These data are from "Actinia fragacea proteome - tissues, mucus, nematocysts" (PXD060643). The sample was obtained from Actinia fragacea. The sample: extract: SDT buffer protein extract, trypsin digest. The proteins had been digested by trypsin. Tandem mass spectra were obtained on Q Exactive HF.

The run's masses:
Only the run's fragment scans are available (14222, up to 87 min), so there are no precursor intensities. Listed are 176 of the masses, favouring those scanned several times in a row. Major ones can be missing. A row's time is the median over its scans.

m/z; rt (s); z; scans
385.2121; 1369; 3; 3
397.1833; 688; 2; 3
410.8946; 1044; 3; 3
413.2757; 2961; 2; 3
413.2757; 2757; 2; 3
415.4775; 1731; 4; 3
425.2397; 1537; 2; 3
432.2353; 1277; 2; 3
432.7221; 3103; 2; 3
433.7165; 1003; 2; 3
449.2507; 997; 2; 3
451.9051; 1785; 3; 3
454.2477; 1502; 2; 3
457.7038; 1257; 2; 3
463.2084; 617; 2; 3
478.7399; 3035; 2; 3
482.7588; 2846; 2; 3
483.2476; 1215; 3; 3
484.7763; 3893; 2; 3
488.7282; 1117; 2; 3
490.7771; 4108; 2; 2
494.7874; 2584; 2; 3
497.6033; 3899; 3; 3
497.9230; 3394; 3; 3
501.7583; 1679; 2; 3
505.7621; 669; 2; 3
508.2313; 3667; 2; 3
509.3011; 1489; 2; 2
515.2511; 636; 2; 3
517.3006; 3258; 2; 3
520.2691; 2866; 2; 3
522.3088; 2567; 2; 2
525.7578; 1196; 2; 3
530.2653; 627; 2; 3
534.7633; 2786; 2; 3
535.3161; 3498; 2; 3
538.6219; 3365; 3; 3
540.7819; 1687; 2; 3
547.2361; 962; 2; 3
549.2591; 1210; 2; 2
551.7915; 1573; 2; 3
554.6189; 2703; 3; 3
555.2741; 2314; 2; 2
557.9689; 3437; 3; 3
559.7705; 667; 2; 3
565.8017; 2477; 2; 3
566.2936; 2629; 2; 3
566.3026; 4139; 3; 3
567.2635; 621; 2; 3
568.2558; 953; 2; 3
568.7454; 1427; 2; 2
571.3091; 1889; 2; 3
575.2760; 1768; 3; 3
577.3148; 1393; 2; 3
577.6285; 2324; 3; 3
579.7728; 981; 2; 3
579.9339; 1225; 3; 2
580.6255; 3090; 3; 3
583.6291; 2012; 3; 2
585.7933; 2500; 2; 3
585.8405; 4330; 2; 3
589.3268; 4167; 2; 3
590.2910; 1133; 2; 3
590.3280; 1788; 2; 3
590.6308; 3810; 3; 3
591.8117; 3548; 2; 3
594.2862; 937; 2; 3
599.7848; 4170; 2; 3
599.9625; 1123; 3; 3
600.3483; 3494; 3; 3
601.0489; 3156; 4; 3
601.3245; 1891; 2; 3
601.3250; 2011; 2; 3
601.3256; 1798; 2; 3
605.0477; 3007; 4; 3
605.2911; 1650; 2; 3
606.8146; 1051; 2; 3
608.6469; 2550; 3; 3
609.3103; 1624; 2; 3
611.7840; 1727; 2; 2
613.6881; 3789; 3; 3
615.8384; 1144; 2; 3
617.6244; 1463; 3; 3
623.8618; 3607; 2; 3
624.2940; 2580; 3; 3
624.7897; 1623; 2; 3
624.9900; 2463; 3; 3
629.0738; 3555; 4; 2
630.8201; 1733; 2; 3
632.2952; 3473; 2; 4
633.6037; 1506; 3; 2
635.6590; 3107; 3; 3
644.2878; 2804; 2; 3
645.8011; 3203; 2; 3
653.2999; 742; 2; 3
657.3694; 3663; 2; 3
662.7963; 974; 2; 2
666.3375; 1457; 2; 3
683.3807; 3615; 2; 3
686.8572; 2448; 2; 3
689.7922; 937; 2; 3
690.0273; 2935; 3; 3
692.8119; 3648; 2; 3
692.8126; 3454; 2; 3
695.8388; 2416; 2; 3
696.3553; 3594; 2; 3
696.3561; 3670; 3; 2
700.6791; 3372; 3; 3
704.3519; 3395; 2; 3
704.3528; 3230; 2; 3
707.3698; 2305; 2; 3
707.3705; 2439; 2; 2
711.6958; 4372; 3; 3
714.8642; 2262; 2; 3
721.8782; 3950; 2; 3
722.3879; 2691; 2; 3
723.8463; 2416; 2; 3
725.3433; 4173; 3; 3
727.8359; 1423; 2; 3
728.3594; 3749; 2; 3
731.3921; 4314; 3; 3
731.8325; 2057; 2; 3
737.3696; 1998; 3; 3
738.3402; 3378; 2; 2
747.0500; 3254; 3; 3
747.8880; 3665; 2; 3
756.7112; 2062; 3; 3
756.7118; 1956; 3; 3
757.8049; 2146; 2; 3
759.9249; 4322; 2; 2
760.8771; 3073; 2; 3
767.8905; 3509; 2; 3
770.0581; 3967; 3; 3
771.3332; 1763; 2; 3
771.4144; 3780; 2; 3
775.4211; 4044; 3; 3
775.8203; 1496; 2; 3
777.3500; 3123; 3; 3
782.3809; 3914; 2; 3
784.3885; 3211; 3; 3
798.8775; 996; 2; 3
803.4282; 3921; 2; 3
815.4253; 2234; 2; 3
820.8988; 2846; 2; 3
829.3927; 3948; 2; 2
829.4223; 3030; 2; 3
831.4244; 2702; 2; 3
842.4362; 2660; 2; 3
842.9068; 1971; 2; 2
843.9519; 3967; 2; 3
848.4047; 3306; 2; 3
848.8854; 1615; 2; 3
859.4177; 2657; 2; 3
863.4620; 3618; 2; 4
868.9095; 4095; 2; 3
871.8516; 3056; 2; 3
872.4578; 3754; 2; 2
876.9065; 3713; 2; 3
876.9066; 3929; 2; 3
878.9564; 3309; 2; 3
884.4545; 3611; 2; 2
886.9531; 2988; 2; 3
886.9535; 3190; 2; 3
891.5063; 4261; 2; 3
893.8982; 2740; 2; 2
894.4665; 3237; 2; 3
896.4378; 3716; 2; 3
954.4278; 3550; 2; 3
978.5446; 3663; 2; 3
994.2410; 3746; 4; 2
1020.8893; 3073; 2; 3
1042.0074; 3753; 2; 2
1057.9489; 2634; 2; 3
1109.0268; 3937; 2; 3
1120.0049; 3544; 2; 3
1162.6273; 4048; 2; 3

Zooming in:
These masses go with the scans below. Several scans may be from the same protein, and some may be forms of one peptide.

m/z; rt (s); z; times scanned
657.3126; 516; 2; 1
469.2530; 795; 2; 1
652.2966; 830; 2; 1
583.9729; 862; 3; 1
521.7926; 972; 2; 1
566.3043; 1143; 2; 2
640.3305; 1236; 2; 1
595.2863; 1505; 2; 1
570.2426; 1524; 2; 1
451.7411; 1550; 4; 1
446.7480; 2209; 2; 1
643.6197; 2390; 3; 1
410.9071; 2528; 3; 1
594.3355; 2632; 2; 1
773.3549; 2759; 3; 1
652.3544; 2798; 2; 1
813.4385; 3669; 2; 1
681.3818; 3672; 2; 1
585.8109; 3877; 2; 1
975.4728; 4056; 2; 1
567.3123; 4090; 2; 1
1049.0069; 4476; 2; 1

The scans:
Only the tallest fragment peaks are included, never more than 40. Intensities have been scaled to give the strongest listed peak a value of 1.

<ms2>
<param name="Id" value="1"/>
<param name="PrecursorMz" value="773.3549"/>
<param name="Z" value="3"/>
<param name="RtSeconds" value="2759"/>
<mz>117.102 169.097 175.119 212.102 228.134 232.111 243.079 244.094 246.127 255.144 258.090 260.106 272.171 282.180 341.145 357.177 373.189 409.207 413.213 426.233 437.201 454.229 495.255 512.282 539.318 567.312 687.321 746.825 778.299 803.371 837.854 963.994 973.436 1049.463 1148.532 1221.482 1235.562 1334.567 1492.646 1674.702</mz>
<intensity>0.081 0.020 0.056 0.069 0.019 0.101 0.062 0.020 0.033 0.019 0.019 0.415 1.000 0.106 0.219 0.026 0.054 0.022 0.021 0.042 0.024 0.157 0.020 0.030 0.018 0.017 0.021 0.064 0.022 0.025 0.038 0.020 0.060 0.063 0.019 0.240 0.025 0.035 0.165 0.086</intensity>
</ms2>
Peak labels:
272.171	y2
260.106	b2
341.145	internal PNE
1492.646	y13
454.229	internal LPNE
232.111	a2
212.102	internal PN
746.825	y13^2
1049.463	y9
973.436	y17^2
175.119	y1
373.189	b3
357.177	internal NEL
803.371	y14^2
1235.562	y11
687.321	y5
244.094	internal NE
1148.532	y10
258.090	internal PC(cam)
255.144	y2-NH3
Sequences that fit:
1. VC(cam)LPNELPC(cam)SVSSSTHYDPR (0.99)

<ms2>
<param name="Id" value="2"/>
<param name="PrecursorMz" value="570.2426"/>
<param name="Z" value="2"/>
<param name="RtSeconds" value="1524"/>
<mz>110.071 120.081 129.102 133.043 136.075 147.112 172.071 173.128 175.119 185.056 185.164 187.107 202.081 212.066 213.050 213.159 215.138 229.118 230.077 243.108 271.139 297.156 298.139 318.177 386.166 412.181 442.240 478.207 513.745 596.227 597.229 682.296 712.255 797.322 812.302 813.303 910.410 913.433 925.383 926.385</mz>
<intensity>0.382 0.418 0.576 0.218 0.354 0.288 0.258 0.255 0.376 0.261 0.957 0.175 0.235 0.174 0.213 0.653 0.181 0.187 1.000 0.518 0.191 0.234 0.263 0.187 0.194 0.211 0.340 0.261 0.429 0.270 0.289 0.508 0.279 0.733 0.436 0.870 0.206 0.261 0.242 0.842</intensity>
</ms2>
Peak labels:
230.077	b2
797.322	y7
129.102	y1-H2O
682.296	y6
120.081	imm F
147.112	y1
478.207	y4
202.081	a2
133.043	imm C(cam)
213.050	b2-NH3
910.410	y8
318.177	y3
212.066	b2-H2O
Sequences that fit:
1. DNIDGFC(cam)GNK (0.99)

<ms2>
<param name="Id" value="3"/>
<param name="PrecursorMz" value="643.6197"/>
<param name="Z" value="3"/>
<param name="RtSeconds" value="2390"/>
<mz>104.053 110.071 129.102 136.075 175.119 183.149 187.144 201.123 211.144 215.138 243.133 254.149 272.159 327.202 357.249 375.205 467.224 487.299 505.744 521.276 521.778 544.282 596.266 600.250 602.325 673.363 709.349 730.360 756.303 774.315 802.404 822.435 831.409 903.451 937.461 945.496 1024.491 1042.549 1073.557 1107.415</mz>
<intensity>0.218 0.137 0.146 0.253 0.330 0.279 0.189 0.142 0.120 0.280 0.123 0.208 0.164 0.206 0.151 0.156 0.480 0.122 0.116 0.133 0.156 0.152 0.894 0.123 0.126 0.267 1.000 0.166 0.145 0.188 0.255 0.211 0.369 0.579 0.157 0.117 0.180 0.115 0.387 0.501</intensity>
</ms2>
Peak labels:
709.349	y5
596.266	y4
1107.415	b10
467.224	y3
175.119	y1
215.138	internal IE-CO
136.075	imm Y
104.053	imm M
822.435	y6
774.315	b7
1024.491	y8
937.461	y7
756.303	b7-H2O
110.071	imm H
600.250	b5
243.133	internal IE
Sequences that fit:
1. NGYHQSSMSN(deam)IIEYER (0.99)

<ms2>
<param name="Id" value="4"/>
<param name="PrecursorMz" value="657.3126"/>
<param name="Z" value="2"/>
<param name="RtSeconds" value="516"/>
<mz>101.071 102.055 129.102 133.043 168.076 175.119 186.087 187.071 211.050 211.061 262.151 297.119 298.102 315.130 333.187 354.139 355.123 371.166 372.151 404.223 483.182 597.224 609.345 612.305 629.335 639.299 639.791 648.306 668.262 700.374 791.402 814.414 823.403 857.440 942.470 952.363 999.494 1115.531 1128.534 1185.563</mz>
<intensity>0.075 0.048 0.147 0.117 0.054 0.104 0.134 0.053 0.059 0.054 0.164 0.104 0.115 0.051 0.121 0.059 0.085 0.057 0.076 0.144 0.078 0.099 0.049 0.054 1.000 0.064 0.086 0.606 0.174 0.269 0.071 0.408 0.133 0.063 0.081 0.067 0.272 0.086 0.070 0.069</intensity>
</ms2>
Peak labels: none made
Sequences that fit: no reliable match

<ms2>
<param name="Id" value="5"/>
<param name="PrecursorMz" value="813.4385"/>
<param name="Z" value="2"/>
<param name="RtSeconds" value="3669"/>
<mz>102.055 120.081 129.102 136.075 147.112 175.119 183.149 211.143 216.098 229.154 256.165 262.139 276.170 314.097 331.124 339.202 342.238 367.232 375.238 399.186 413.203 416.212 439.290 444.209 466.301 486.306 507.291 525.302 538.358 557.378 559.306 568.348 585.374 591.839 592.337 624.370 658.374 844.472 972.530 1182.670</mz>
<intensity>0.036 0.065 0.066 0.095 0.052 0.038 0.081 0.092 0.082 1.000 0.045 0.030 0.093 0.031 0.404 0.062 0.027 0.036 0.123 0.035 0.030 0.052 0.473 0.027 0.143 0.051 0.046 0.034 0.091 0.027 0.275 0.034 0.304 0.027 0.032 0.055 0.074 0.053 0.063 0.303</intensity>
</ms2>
Peak labels:
331.124	b3
1182.670	y11
559.306	y5
216.098	b2
658.374	y6
129.102	y1-H2O
972.530	y9
339.202	internal PIQ
624.370	internal PIQSVV
844.472	y8
416.212	a4
147.112	y1
525.302	internal PIQSV
592.337	y11^2 M+1
314.097	b3-NH3
413.203	internal PSLD
262.139	y2
444.209	b4
591.839	y11^2
Sequences that fit:
1. TNDLPIQSVVPSLDK (0.99)

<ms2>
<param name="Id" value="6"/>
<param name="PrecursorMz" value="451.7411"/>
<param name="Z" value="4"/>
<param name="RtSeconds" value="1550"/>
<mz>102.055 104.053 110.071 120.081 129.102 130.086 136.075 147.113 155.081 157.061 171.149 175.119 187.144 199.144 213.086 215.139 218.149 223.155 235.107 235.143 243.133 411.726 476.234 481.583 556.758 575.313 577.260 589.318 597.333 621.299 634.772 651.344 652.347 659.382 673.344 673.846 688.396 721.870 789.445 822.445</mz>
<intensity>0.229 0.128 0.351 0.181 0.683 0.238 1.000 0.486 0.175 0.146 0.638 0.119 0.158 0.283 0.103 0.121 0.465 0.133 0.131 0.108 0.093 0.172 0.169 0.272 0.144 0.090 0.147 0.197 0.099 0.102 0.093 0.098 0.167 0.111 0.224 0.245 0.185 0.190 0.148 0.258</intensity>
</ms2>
Peak labels:
136.075	imm Y
129.102	y1-H2O
171.149	a2
147.113	y1
218.149	y2
110.071	imm H
199.144	b2
481.583	y13^3
822.445	y7
673.846	y12^2 M+1
130.086	y1-NH3
102.055	imm E
673.344	y12^2
721.870	y13^2
155.081	internal PG
411.726	y7^2
215.139	internal LE-CO
621.299	internal PGLESH
597.333	y5
243.133	internal LE
Sequences that fit:
1. VVYPGLESHPQHELAK (0.90)

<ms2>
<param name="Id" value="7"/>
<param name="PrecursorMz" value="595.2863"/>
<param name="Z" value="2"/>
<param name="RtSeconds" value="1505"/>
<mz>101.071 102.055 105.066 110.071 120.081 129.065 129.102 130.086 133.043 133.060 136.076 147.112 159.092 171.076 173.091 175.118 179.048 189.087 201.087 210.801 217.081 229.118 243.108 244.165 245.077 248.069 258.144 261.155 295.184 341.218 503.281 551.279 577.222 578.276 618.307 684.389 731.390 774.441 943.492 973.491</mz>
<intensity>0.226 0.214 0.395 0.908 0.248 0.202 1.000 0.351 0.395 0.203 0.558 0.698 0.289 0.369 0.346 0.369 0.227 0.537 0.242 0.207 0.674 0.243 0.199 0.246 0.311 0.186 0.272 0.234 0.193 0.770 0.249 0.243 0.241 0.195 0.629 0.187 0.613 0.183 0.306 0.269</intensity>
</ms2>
Peak labels:
129.102	y1-H2O
147.112	y1
217.081	b2
618.307	y5
731.390	y6
189.087	a2
130.086	y1-NH3
258.144	y2-H2O
973.491	y8
503.281	y4
101.071	imm Q
102.055	imm E
Sequences that fit:
1. TDNQLDNLEK (0.99)

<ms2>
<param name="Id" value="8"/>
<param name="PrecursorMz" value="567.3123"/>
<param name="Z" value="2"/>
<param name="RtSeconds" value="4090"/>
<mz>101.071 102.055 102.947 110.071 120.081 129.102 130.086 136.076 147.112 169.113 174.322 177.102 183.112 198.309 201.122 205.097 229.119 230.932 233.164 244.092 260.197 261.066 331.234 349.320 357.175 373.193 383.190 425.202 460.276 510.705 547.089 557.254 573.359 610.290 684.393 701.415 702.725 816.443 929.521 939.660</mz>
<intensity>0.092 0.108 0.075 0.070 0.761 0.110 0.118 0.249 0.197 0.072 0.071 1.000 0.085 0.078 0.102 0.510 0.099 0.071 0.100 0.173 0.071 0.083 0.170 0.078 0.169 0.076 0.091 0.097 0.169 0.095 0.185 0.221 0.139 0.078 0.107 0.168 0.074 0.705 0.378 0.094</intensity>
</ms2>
Peak labels:
177.102	a2
120.081	imm F
816.443	y7
205.097	b2
929.521	y8
147.112	y1
244.092	internal DQ
331.234	y3
460.276	y4
357.175	internal LDQ
701.415	y6
573.359	y5
130.086	y1-NH3
129.102	y1-H2O
102.055	imm E
684.393	y6-NH3
201.122	internal LD-CO
229.119	internal LD
101.071	imm Q
260.197	y2
Sequences that fit:
1. GFLDQIEALK (0.99)

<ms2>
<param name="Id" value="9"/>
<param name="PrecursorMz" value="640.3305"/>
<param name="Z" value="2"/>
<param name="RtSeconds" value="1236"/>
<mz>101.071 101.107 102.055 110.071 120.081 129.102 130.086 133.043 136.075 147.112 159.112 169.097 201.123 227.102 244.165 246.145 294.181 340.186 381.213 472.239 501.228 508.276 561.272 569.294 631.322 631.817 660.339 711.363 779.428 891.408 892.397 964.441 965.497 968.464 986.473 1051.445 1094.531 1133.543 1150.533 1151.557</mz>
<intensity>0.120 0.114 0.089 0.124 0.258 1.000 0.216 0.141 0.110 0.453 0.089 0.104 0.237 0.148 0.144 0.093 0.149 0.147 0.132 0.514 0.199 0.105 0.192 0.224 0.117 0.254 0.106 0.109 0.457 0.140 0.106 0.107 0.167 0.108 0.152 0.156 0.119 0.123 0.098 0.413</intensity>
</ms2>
Peak labels: none made
Sequences that fit: no reliable match

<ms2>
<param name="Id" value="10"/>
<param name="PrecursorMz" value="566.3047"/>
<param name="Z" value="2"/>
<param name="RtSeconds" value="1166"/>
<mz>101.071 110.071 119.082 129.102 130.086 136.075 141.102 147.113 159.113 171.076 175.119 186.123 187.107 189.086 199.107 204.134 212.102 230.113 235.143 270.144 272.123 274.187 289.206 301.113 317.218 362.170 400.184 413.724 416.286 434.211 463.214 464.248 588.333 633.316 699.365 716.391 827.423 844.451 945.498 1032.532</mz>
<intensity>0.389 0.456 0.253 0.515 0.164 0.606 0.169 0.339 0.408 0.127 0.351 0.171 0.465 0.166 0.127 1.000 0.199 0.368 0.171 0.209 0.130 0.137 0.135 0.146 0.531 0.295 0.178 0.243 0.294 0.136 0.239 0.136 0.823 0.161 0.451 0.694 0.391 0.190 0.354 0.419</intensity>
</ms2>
Peak labels:
204.134	y2
588.333	y6
716.391	y7
317.218	y3
129.102	y1-H2O
187.107	b2
699.365	y7-NH3
1032.532	y10
159.113	a2
827.423	y8-NH3
101.071	imm Q
230.113	internal TQ
945.498	y9
147.113	y1
416.286	y4
413.724	y8-H2O^2
270.144	b3-H2O
212.102	internal TQ-H2O
844.451	y8
400.184	internal QGDV
186.123	y2-H2O
189.086	internal ST
130.086	y1-NH3
301.113	internal QGD
464.248	y9-H2O^2
272.123	internal GDV
171.076	internal ST-H2O
Sequences that fit:
1. VSTQQGDVLGK (0.99)

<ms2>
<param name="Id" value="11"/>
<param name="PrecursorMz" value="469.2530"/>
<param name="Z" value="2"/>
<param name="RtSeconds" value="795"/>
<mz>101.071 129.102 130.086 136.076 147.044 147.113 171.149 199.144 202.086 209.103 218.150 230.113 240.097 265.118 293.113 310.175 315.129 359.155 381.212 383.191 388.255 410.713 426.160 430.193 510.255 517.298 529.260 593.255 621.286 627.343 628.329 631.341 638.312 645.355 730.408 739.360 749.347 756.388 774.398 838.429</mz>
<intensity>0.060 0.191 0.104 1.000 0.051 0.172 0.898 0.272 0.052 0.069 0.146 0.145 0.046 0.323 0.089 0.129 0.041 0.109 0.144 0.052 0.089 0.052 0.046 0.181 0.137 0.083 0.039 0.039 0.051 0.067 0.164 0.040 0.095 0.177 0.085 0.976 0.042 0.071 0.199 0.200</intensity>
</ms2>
Peak labels:
136.076	imm Y
739.360	y6
171.149	a2
199.144	b2
838.429	y7
129.102	y1-H2O
147.113	y1
130.086	y1-NH3
638.312	y5
410.713	y7-H2O^2
621.286	y5-NH3
Sequences that fit:
1. VVTVDYNK (0.75)

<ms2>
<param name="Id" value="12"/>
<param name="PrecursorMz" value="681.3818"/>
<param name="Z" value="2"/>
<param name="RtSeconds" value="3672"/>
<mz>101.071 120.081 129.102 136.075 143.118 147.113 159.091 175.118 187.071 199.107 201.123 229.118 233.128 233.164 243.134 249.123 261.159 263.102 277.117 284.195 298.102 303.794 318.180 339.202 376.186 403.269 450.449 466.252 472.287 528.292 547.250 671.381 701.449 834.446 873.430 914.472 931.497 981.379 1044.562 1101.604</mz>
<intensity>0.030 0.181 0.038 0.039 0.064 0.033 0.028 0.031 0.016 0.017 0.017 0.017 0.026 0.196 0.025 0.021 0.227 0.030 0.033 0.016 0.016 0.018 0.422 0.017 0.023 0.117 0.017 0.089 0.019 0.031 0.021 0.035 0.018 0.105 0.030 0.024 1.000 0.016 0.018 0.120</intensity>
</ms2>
Peak labels:
931.497	y8
318.180	b3
261.159	b2
233.164	a2
120.081	imm F
1101.604	y10
834.446	y7
466.252	y8^2
136.075	imm Y
671.381	y6
175.118	y1
101.071	imm Q
914.472	y8-NH3
547.250	internal PYAQS
472.287	y4
284.195	internal LGI
Sequences that fit:
1. FLGIPYAQSPIR (0.99)

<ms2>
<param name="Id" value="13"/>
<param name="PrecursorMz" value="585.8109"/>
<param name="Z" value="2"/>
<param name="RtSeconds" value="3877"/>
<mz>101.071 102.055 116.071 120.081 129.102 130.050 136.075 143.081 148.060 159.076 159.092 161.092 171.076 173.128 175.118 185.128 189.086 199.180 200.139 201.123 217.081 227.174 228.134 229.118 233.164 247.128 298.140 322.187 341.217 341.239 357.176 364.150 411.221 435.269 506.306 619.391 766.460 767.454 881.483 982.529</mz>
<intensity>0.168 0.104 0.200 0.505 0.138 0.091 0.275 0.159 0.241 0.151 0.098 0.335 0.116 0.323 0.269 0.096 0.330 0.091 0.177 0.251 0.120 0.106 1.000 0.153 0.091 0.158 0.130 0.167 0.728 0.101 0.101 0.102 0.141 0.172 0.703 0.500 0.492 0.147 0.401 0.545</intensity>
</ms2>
Peak labels:
506.306	y4
982.529	y8
120.081	imm F
619.391	y5
766.460	y6
881.483	y7
161.092	a2
189.086	b2
175.118	y1
435.269	y3
322.187	y2
217.081	internal TD
171.076	b2-H2O
364.150	internal TDF
185.128	internal IA
Sequences that fit:
1. TSTDFIAIFR (0.99)

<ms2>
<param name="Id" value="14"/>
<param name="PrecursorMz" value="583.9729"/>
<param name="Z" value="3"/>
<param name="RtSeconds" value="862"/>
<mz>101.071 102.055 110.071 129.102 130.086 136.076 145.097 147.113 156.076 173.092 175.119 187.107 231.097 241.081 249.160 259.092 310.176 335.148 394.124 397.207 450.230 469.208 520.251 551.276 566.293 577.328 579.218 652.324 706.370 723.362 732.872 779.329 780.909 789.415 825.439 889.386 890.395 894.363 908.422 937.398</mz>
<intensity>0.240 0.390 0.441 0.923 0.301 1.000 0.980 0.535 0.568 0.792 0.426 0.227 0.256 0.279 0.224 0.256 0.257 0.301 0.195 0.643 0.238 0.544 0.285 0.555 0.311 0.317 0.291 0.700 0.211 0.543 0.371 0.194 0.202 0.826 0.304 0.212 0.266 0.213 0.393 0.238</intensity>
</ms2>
Peak labels:
145.097	a2
789.415	y15^2
173.092	b2
652.324	y6
551.276	y5
723.362	y7
175.119	y1
908.422	y9-NH3
732.872	y14^2
450.230	y4
Sequences that fit:
1. TALNRPATTTATTTSSR (0.90)

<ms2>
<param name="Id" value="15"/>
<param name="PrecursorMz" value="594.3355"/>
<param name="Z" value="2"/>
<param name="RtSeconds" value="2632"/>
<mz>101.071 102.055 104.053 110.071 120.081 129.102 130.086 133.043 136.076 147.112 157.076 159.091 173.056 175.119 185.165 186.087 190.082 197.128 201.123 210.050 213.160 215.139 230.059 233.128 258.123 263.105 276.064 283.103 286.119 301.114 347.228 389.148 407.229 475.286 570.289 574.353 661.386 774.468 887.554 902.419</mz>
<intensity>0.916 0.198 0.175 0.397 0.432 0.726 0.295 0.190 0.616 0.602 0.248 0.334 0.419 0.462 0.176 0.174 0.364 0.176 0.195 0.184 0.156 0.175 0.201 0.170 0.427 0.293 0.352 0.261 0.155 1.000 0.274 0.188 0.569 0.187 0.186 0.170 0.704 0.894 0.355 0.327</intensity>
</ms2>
Peak labels:
301.114	b3
101.071	imm Q
774.468	y7
129.102	y1-H2O
661.386	y6
147.112	y1
173.056	b2
887.554	y8
130.086	y1-NH3
347.228	y3
283.103	b3-H2O
475.286	y4
574.353	y5
Sequences that fit:
1. DGQILSVQSIK (0.99)

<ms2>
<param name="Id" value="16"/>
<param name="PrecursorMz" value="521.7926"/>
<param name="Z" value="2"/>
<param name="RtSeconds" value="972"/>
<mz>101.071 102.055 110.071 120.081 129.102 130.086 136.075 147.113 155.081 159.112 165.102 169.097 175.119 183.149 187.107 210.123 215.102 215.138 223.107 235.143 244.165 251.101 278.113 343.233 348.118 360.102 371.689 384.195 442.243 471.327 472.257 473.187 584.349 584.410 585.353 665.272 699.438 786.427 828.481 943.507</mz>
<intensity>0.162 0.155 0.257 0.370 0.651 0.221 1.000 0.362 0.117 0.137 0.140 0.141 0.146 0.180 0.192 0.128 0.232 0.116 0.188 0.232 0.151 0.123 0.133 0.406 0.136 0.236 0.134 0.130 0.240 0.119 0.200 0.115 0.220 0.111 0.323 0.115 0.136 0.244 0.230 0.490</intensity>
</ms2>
Peak labels: none made
Sequences that fit: unassigned

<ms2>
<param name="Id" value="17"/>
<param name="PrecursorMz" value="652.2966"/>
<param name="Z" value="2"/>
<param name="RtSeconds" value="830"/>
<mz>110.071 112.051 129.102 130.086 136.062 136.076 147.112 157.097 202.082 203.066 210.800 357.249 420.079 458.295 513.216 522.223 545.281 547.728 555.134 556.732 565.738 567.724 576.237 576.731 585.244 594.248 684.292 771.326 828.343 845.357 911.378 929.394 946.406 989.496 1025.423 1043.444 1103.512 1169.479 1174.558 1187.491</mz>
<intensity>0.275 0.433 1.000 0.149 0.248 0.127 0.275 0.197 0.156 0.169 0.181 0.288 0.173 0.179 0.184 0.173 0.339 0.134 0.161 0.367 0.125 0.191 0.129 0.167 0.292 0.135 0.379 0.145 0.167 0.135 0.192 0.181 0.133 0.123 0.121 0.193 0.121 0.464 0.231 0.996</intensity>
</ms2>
Peak labels: none made
Sequences that fit: unidentified

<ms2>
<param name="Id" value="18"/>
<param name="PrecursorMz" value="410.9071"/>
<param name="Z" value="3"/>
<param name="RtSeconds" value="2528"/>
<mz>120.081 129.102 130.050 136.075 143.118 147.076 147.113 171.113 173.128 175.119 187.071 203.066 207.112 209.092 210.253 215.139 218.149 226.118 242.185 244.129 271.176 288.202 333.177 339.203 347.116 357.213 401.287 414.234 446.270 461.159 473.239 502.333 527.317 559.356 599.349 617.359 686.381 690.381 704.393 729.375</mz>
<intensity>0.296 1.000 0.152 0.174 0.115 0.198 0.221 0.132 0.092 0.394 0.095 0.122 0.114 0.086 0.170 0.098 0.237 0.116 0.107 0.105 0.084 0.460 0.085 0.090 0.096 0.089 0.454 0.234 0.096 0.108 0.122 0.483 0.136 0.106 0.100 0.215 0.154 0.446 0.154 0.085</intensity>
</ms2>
Peak labels:
502.333	y4
288.202	y2
401.287	y3
175.119	y1
414.234	b4
617.359	y5
686.381	y6-H2O
704.393	y6
527.317	b5
171.113	internal LG
203.066	internal SD
226.118	b2-H2O
143.118	internal LG-CO
242.185	internal KL
244.129	b2
599.349	y5-H2O
215.139	internal TL
339.203	b3-H2O
357.213	b3
729.375	b7
271.176	y2-NH3
Sequences that fit:
1. DKLGISDTLIR (0.99)

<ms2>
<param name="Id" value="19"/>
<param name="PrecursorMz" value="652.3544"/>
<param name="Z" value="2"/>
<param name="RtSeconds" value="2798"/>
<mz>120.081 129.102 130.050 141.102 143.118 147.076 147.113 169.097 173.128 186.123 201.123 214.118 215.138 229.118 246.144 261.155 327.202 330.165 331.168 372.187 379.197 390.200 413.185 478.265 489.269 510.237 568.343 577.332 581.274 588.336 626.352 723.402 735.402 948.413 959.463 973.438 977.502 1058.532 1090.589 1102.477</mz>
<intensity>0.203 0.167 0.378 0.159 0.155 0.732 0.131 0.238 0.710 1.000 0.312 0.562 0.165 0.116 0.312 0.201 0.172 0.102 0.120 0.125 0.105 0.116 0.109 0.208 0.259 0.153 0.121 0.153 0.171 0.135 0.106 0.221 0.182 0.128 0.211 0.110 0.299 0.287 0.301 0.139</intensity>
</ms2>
Peak labels:
186.123	a2
214.118	b2
1090.589	y9
977.502	y8
489.269	y4
120.081	imm F
261.155	y2
735.402	y6
327.202	b3
129.102	y1-H2O
588.336	y5
147.113	y1
372.187	y3-H2O
390.200	y3
Sequences that fit:
1. NVLNQFVVENK (0.99)

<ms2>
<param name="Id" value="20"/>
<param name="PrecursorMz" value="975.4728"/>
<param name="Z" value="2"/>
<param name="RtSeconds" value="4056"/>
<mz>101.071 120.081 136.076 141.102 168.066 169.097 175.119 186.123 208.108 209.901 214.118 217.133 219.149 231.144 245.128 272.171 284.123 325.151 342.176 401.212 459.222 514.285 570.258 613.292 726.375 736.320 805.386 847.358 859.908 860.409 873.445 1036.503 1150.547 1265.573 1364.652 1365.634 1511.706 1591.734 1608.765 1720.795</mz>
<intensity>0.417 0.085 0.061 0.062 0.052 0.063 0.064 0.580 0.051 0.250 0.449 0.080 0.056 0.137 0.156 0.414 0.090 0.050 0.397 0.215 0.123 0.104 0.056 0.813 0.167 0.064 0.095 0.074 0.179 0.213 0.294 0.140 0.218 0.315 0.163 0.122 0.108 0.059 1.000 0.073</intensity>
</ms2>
Peak labels:
1608.765	y13
613.292	y5
186.123	a2
214.118	b2
101.071	imm Q
272.171	y2
342.176	b3
1265.573	y10
873.445	y7
1150.547	y9
401.212	y3
860.409	y14-NH3^2
859.908	y14-H2O^2
726.375	y6
1364.652	y11
245.128	internal PF
1036.503	y8
459.222	internal PFVD
1511.706	y12
120.081	imm F
217.133	internal PF-CO
175.119	y1
136.076	imm Y
1591.734	y13-NH3
325.151	b3-NH3
Sequences that fit:
1. NVQPFVDNYFLPDEPR (0.99)

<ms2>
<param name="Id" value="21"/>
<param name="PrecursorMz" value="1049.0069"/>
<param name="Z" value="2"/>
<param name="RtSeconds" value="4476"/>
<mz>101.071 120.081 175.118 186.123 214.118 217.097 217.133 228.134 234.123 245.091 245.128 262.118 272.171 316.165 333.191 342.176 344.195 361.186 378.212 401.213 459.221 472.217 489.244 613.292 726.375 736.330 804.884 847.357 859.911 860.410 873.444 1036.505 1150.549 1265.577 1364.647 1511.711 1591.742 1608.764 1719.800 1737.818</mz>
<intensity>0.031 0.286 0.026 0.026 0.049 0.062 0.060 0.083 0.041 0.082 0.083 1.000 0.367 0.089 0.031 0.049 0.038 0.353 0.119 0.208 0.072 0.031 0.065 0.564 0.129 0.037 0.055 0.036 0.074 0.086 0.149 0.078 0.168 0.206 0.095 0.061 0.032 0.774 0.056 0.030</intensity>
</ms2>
Compared with scan 20, this peptide measures about 147.07 Da heavier. Recurring here: scan 20's y6, y7, y8, y9, y10, y11, y12 and y13. Shifted by that mass: scan 20's b2 to 361.186 (b3 here), b3 to 489.244 (b4 here).
Peak labels:
262.118	b2
1608.764	y13
613.292	y5
272.171	y2
361.186	b3
120.081	imm F
401.213	y3
1265.577	y10
1150.549	y9
873.444	y7
726.375	y6
1364.647	y11
860.410	y14-H2O^2 M+1
228.134	internal VQ
245.128	internal PF
245.091	b2-NH3
1036.505	y8
859.911	y14-H2O^2
459.221	internal PFVD
489.244	b4
1511.711	y12
217.133	internal PF-CO
1719.800	y14-NH3
804.884	y13^2
214.118	internal NV
342.176	internal NVQ
234.123	a2
344.195	internal PFV
736.330	internal PFVDNY
1591.742	y13-NH3
101.071	imm Q
472.217	b4-NH3
333.191	a3
175.118	y1
186.123	internal NV-CO
Sequences that fit:
1. FNVQPFVDNYFLPDEPR (0.99)

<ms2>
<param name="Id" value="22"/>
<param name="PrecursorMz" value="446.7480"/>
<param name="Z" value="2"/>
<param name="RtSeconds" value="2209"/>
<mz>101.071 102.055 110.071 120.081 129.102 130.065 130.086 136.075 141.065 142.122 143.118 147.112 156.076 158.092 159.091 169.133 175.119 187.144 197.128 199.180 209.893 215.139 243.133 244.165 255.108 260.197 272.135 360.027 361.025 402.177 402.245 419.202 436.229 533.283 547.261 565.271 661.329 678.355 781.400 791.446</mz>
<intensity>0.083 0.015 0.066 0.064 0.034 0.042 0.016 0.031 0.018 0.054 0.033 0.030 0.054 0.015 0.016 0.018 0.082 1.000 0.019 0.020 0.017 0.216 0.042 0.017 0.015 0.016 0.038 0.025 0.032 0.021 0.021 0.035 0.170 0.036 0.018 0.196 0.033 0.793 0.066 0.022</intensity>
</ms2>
Peak labels:
187.144	a2
678.355	y5
215.139	b2
565.271	y4
436.229	y3
175.119	y1
120.081	imm F
243.133	internal LE
272.135	y2-NH3
419.202	y3-NH3
661.329	y5-NH3
791.446	y6
197.128	b2-H2O
547.261	y4-H2O
158.092	y1-NH3
102.055	imm E
Sequences that fit:
1. TILEFNR (0.90)
2. TLLEFNR (0.05)

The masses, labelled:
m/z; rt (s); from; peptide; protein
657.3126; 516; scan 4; no label; -
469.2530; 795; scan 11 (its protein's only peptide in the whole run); VVTVDYNK (uncertain); Uncharacterized protein LOC116299851 (A0A6P8I787), if the peptide is right (rests on one peptide)
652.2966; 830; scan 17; no label; -
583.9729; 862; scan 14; TALNRPATTTATTTSSR; Protein phosphatase 1 regulatory subunit 12B (A0A6P8IQ19)
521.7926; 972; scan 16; no label; -
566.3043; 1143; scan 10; VSTQQGDVLGK; a variant or close relative of Cholinesterase 2-like (A0A6P8HBK9)
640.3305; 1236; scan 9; no label; -
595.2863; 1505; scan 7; TDNQLDNLEK; Charged multivesicular body protein 6-A-like (A0A6P8HXS1)
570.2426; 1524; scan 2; DNIDGFC(cam)GNK; a variant or close relative of Cholinesterase 2-like (A0A6P8HBK9)
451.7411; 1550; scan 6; VVYPGLESHPQHELAK; cystathionine gamma-lyase (A0A6P8HG42)
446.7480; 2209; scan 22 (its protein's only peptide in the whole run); TILEFNR; Uncharacterized protein LOC116304803 (A0A6P8IU58) (rests on one peptide)
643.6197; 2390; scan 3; NGYHQSSMSN(deam)IIEYER; Cholinesterase 2-like (A0A6P8HBK9)
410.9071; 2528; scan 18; DKLGISDTLIR; cystathionine gamma-lyase (A0A6P8HG42)
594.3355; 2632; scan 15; DGQILSVQSIK; Phosphomannomutase (A0A6P8HNG2)
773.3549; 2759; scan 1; VC(cam)LPNELPC(cam)SVSSSTHYDPR; Uncharacterized protein LOC116288380 (A0A6P8H6A4)
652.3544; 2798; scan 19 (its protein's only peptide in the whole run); NVLNQFVVENK; Translocon-associated protein subunit beta (A0A6P8IZF9) (rests on one peptide)
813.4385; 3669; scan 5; TNDLPIQSVVPSLDK; Heat shock 70 kDa protein 4-like isoform X1 (A0A6P8I4K5)
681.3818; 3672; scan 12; FLGIPYAQSPIR; Cholinesterase 2-like (A0A6P8HBK9)
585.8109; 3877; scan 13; TSTDFIAIFR; Calretinin-like isoform X1 (A0A6P8IY05)
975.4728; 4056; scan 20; NVQPFVDNYFLPDEPR; Cholinesterase 2-like (A0A6P8HBK9)
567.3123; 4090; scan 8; GFLDQIEALK; Cholinesterase 2-like (A0A6P8HBK9)
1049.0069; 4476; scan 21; FNVQPFVDNYFLPDEPR; Cholinesterase 2-like (A0A6P8HBK9)

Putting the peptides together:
- Scans 2, 3, 8, 10, 12, 20 and 21: 7 peptides of Cholinesterase 2-like (LOC116287340, A0A6P8HBK9, Actinia tenebrosa) or of its close relatives.
- Scans 6 and 18: 2 peptides of cystathionine gamma-lyase (LOC116290948, A0A6P8HG42, Actinia tenebrosa). These scans cover residues 287-302 and 363-373 of its 400 residues.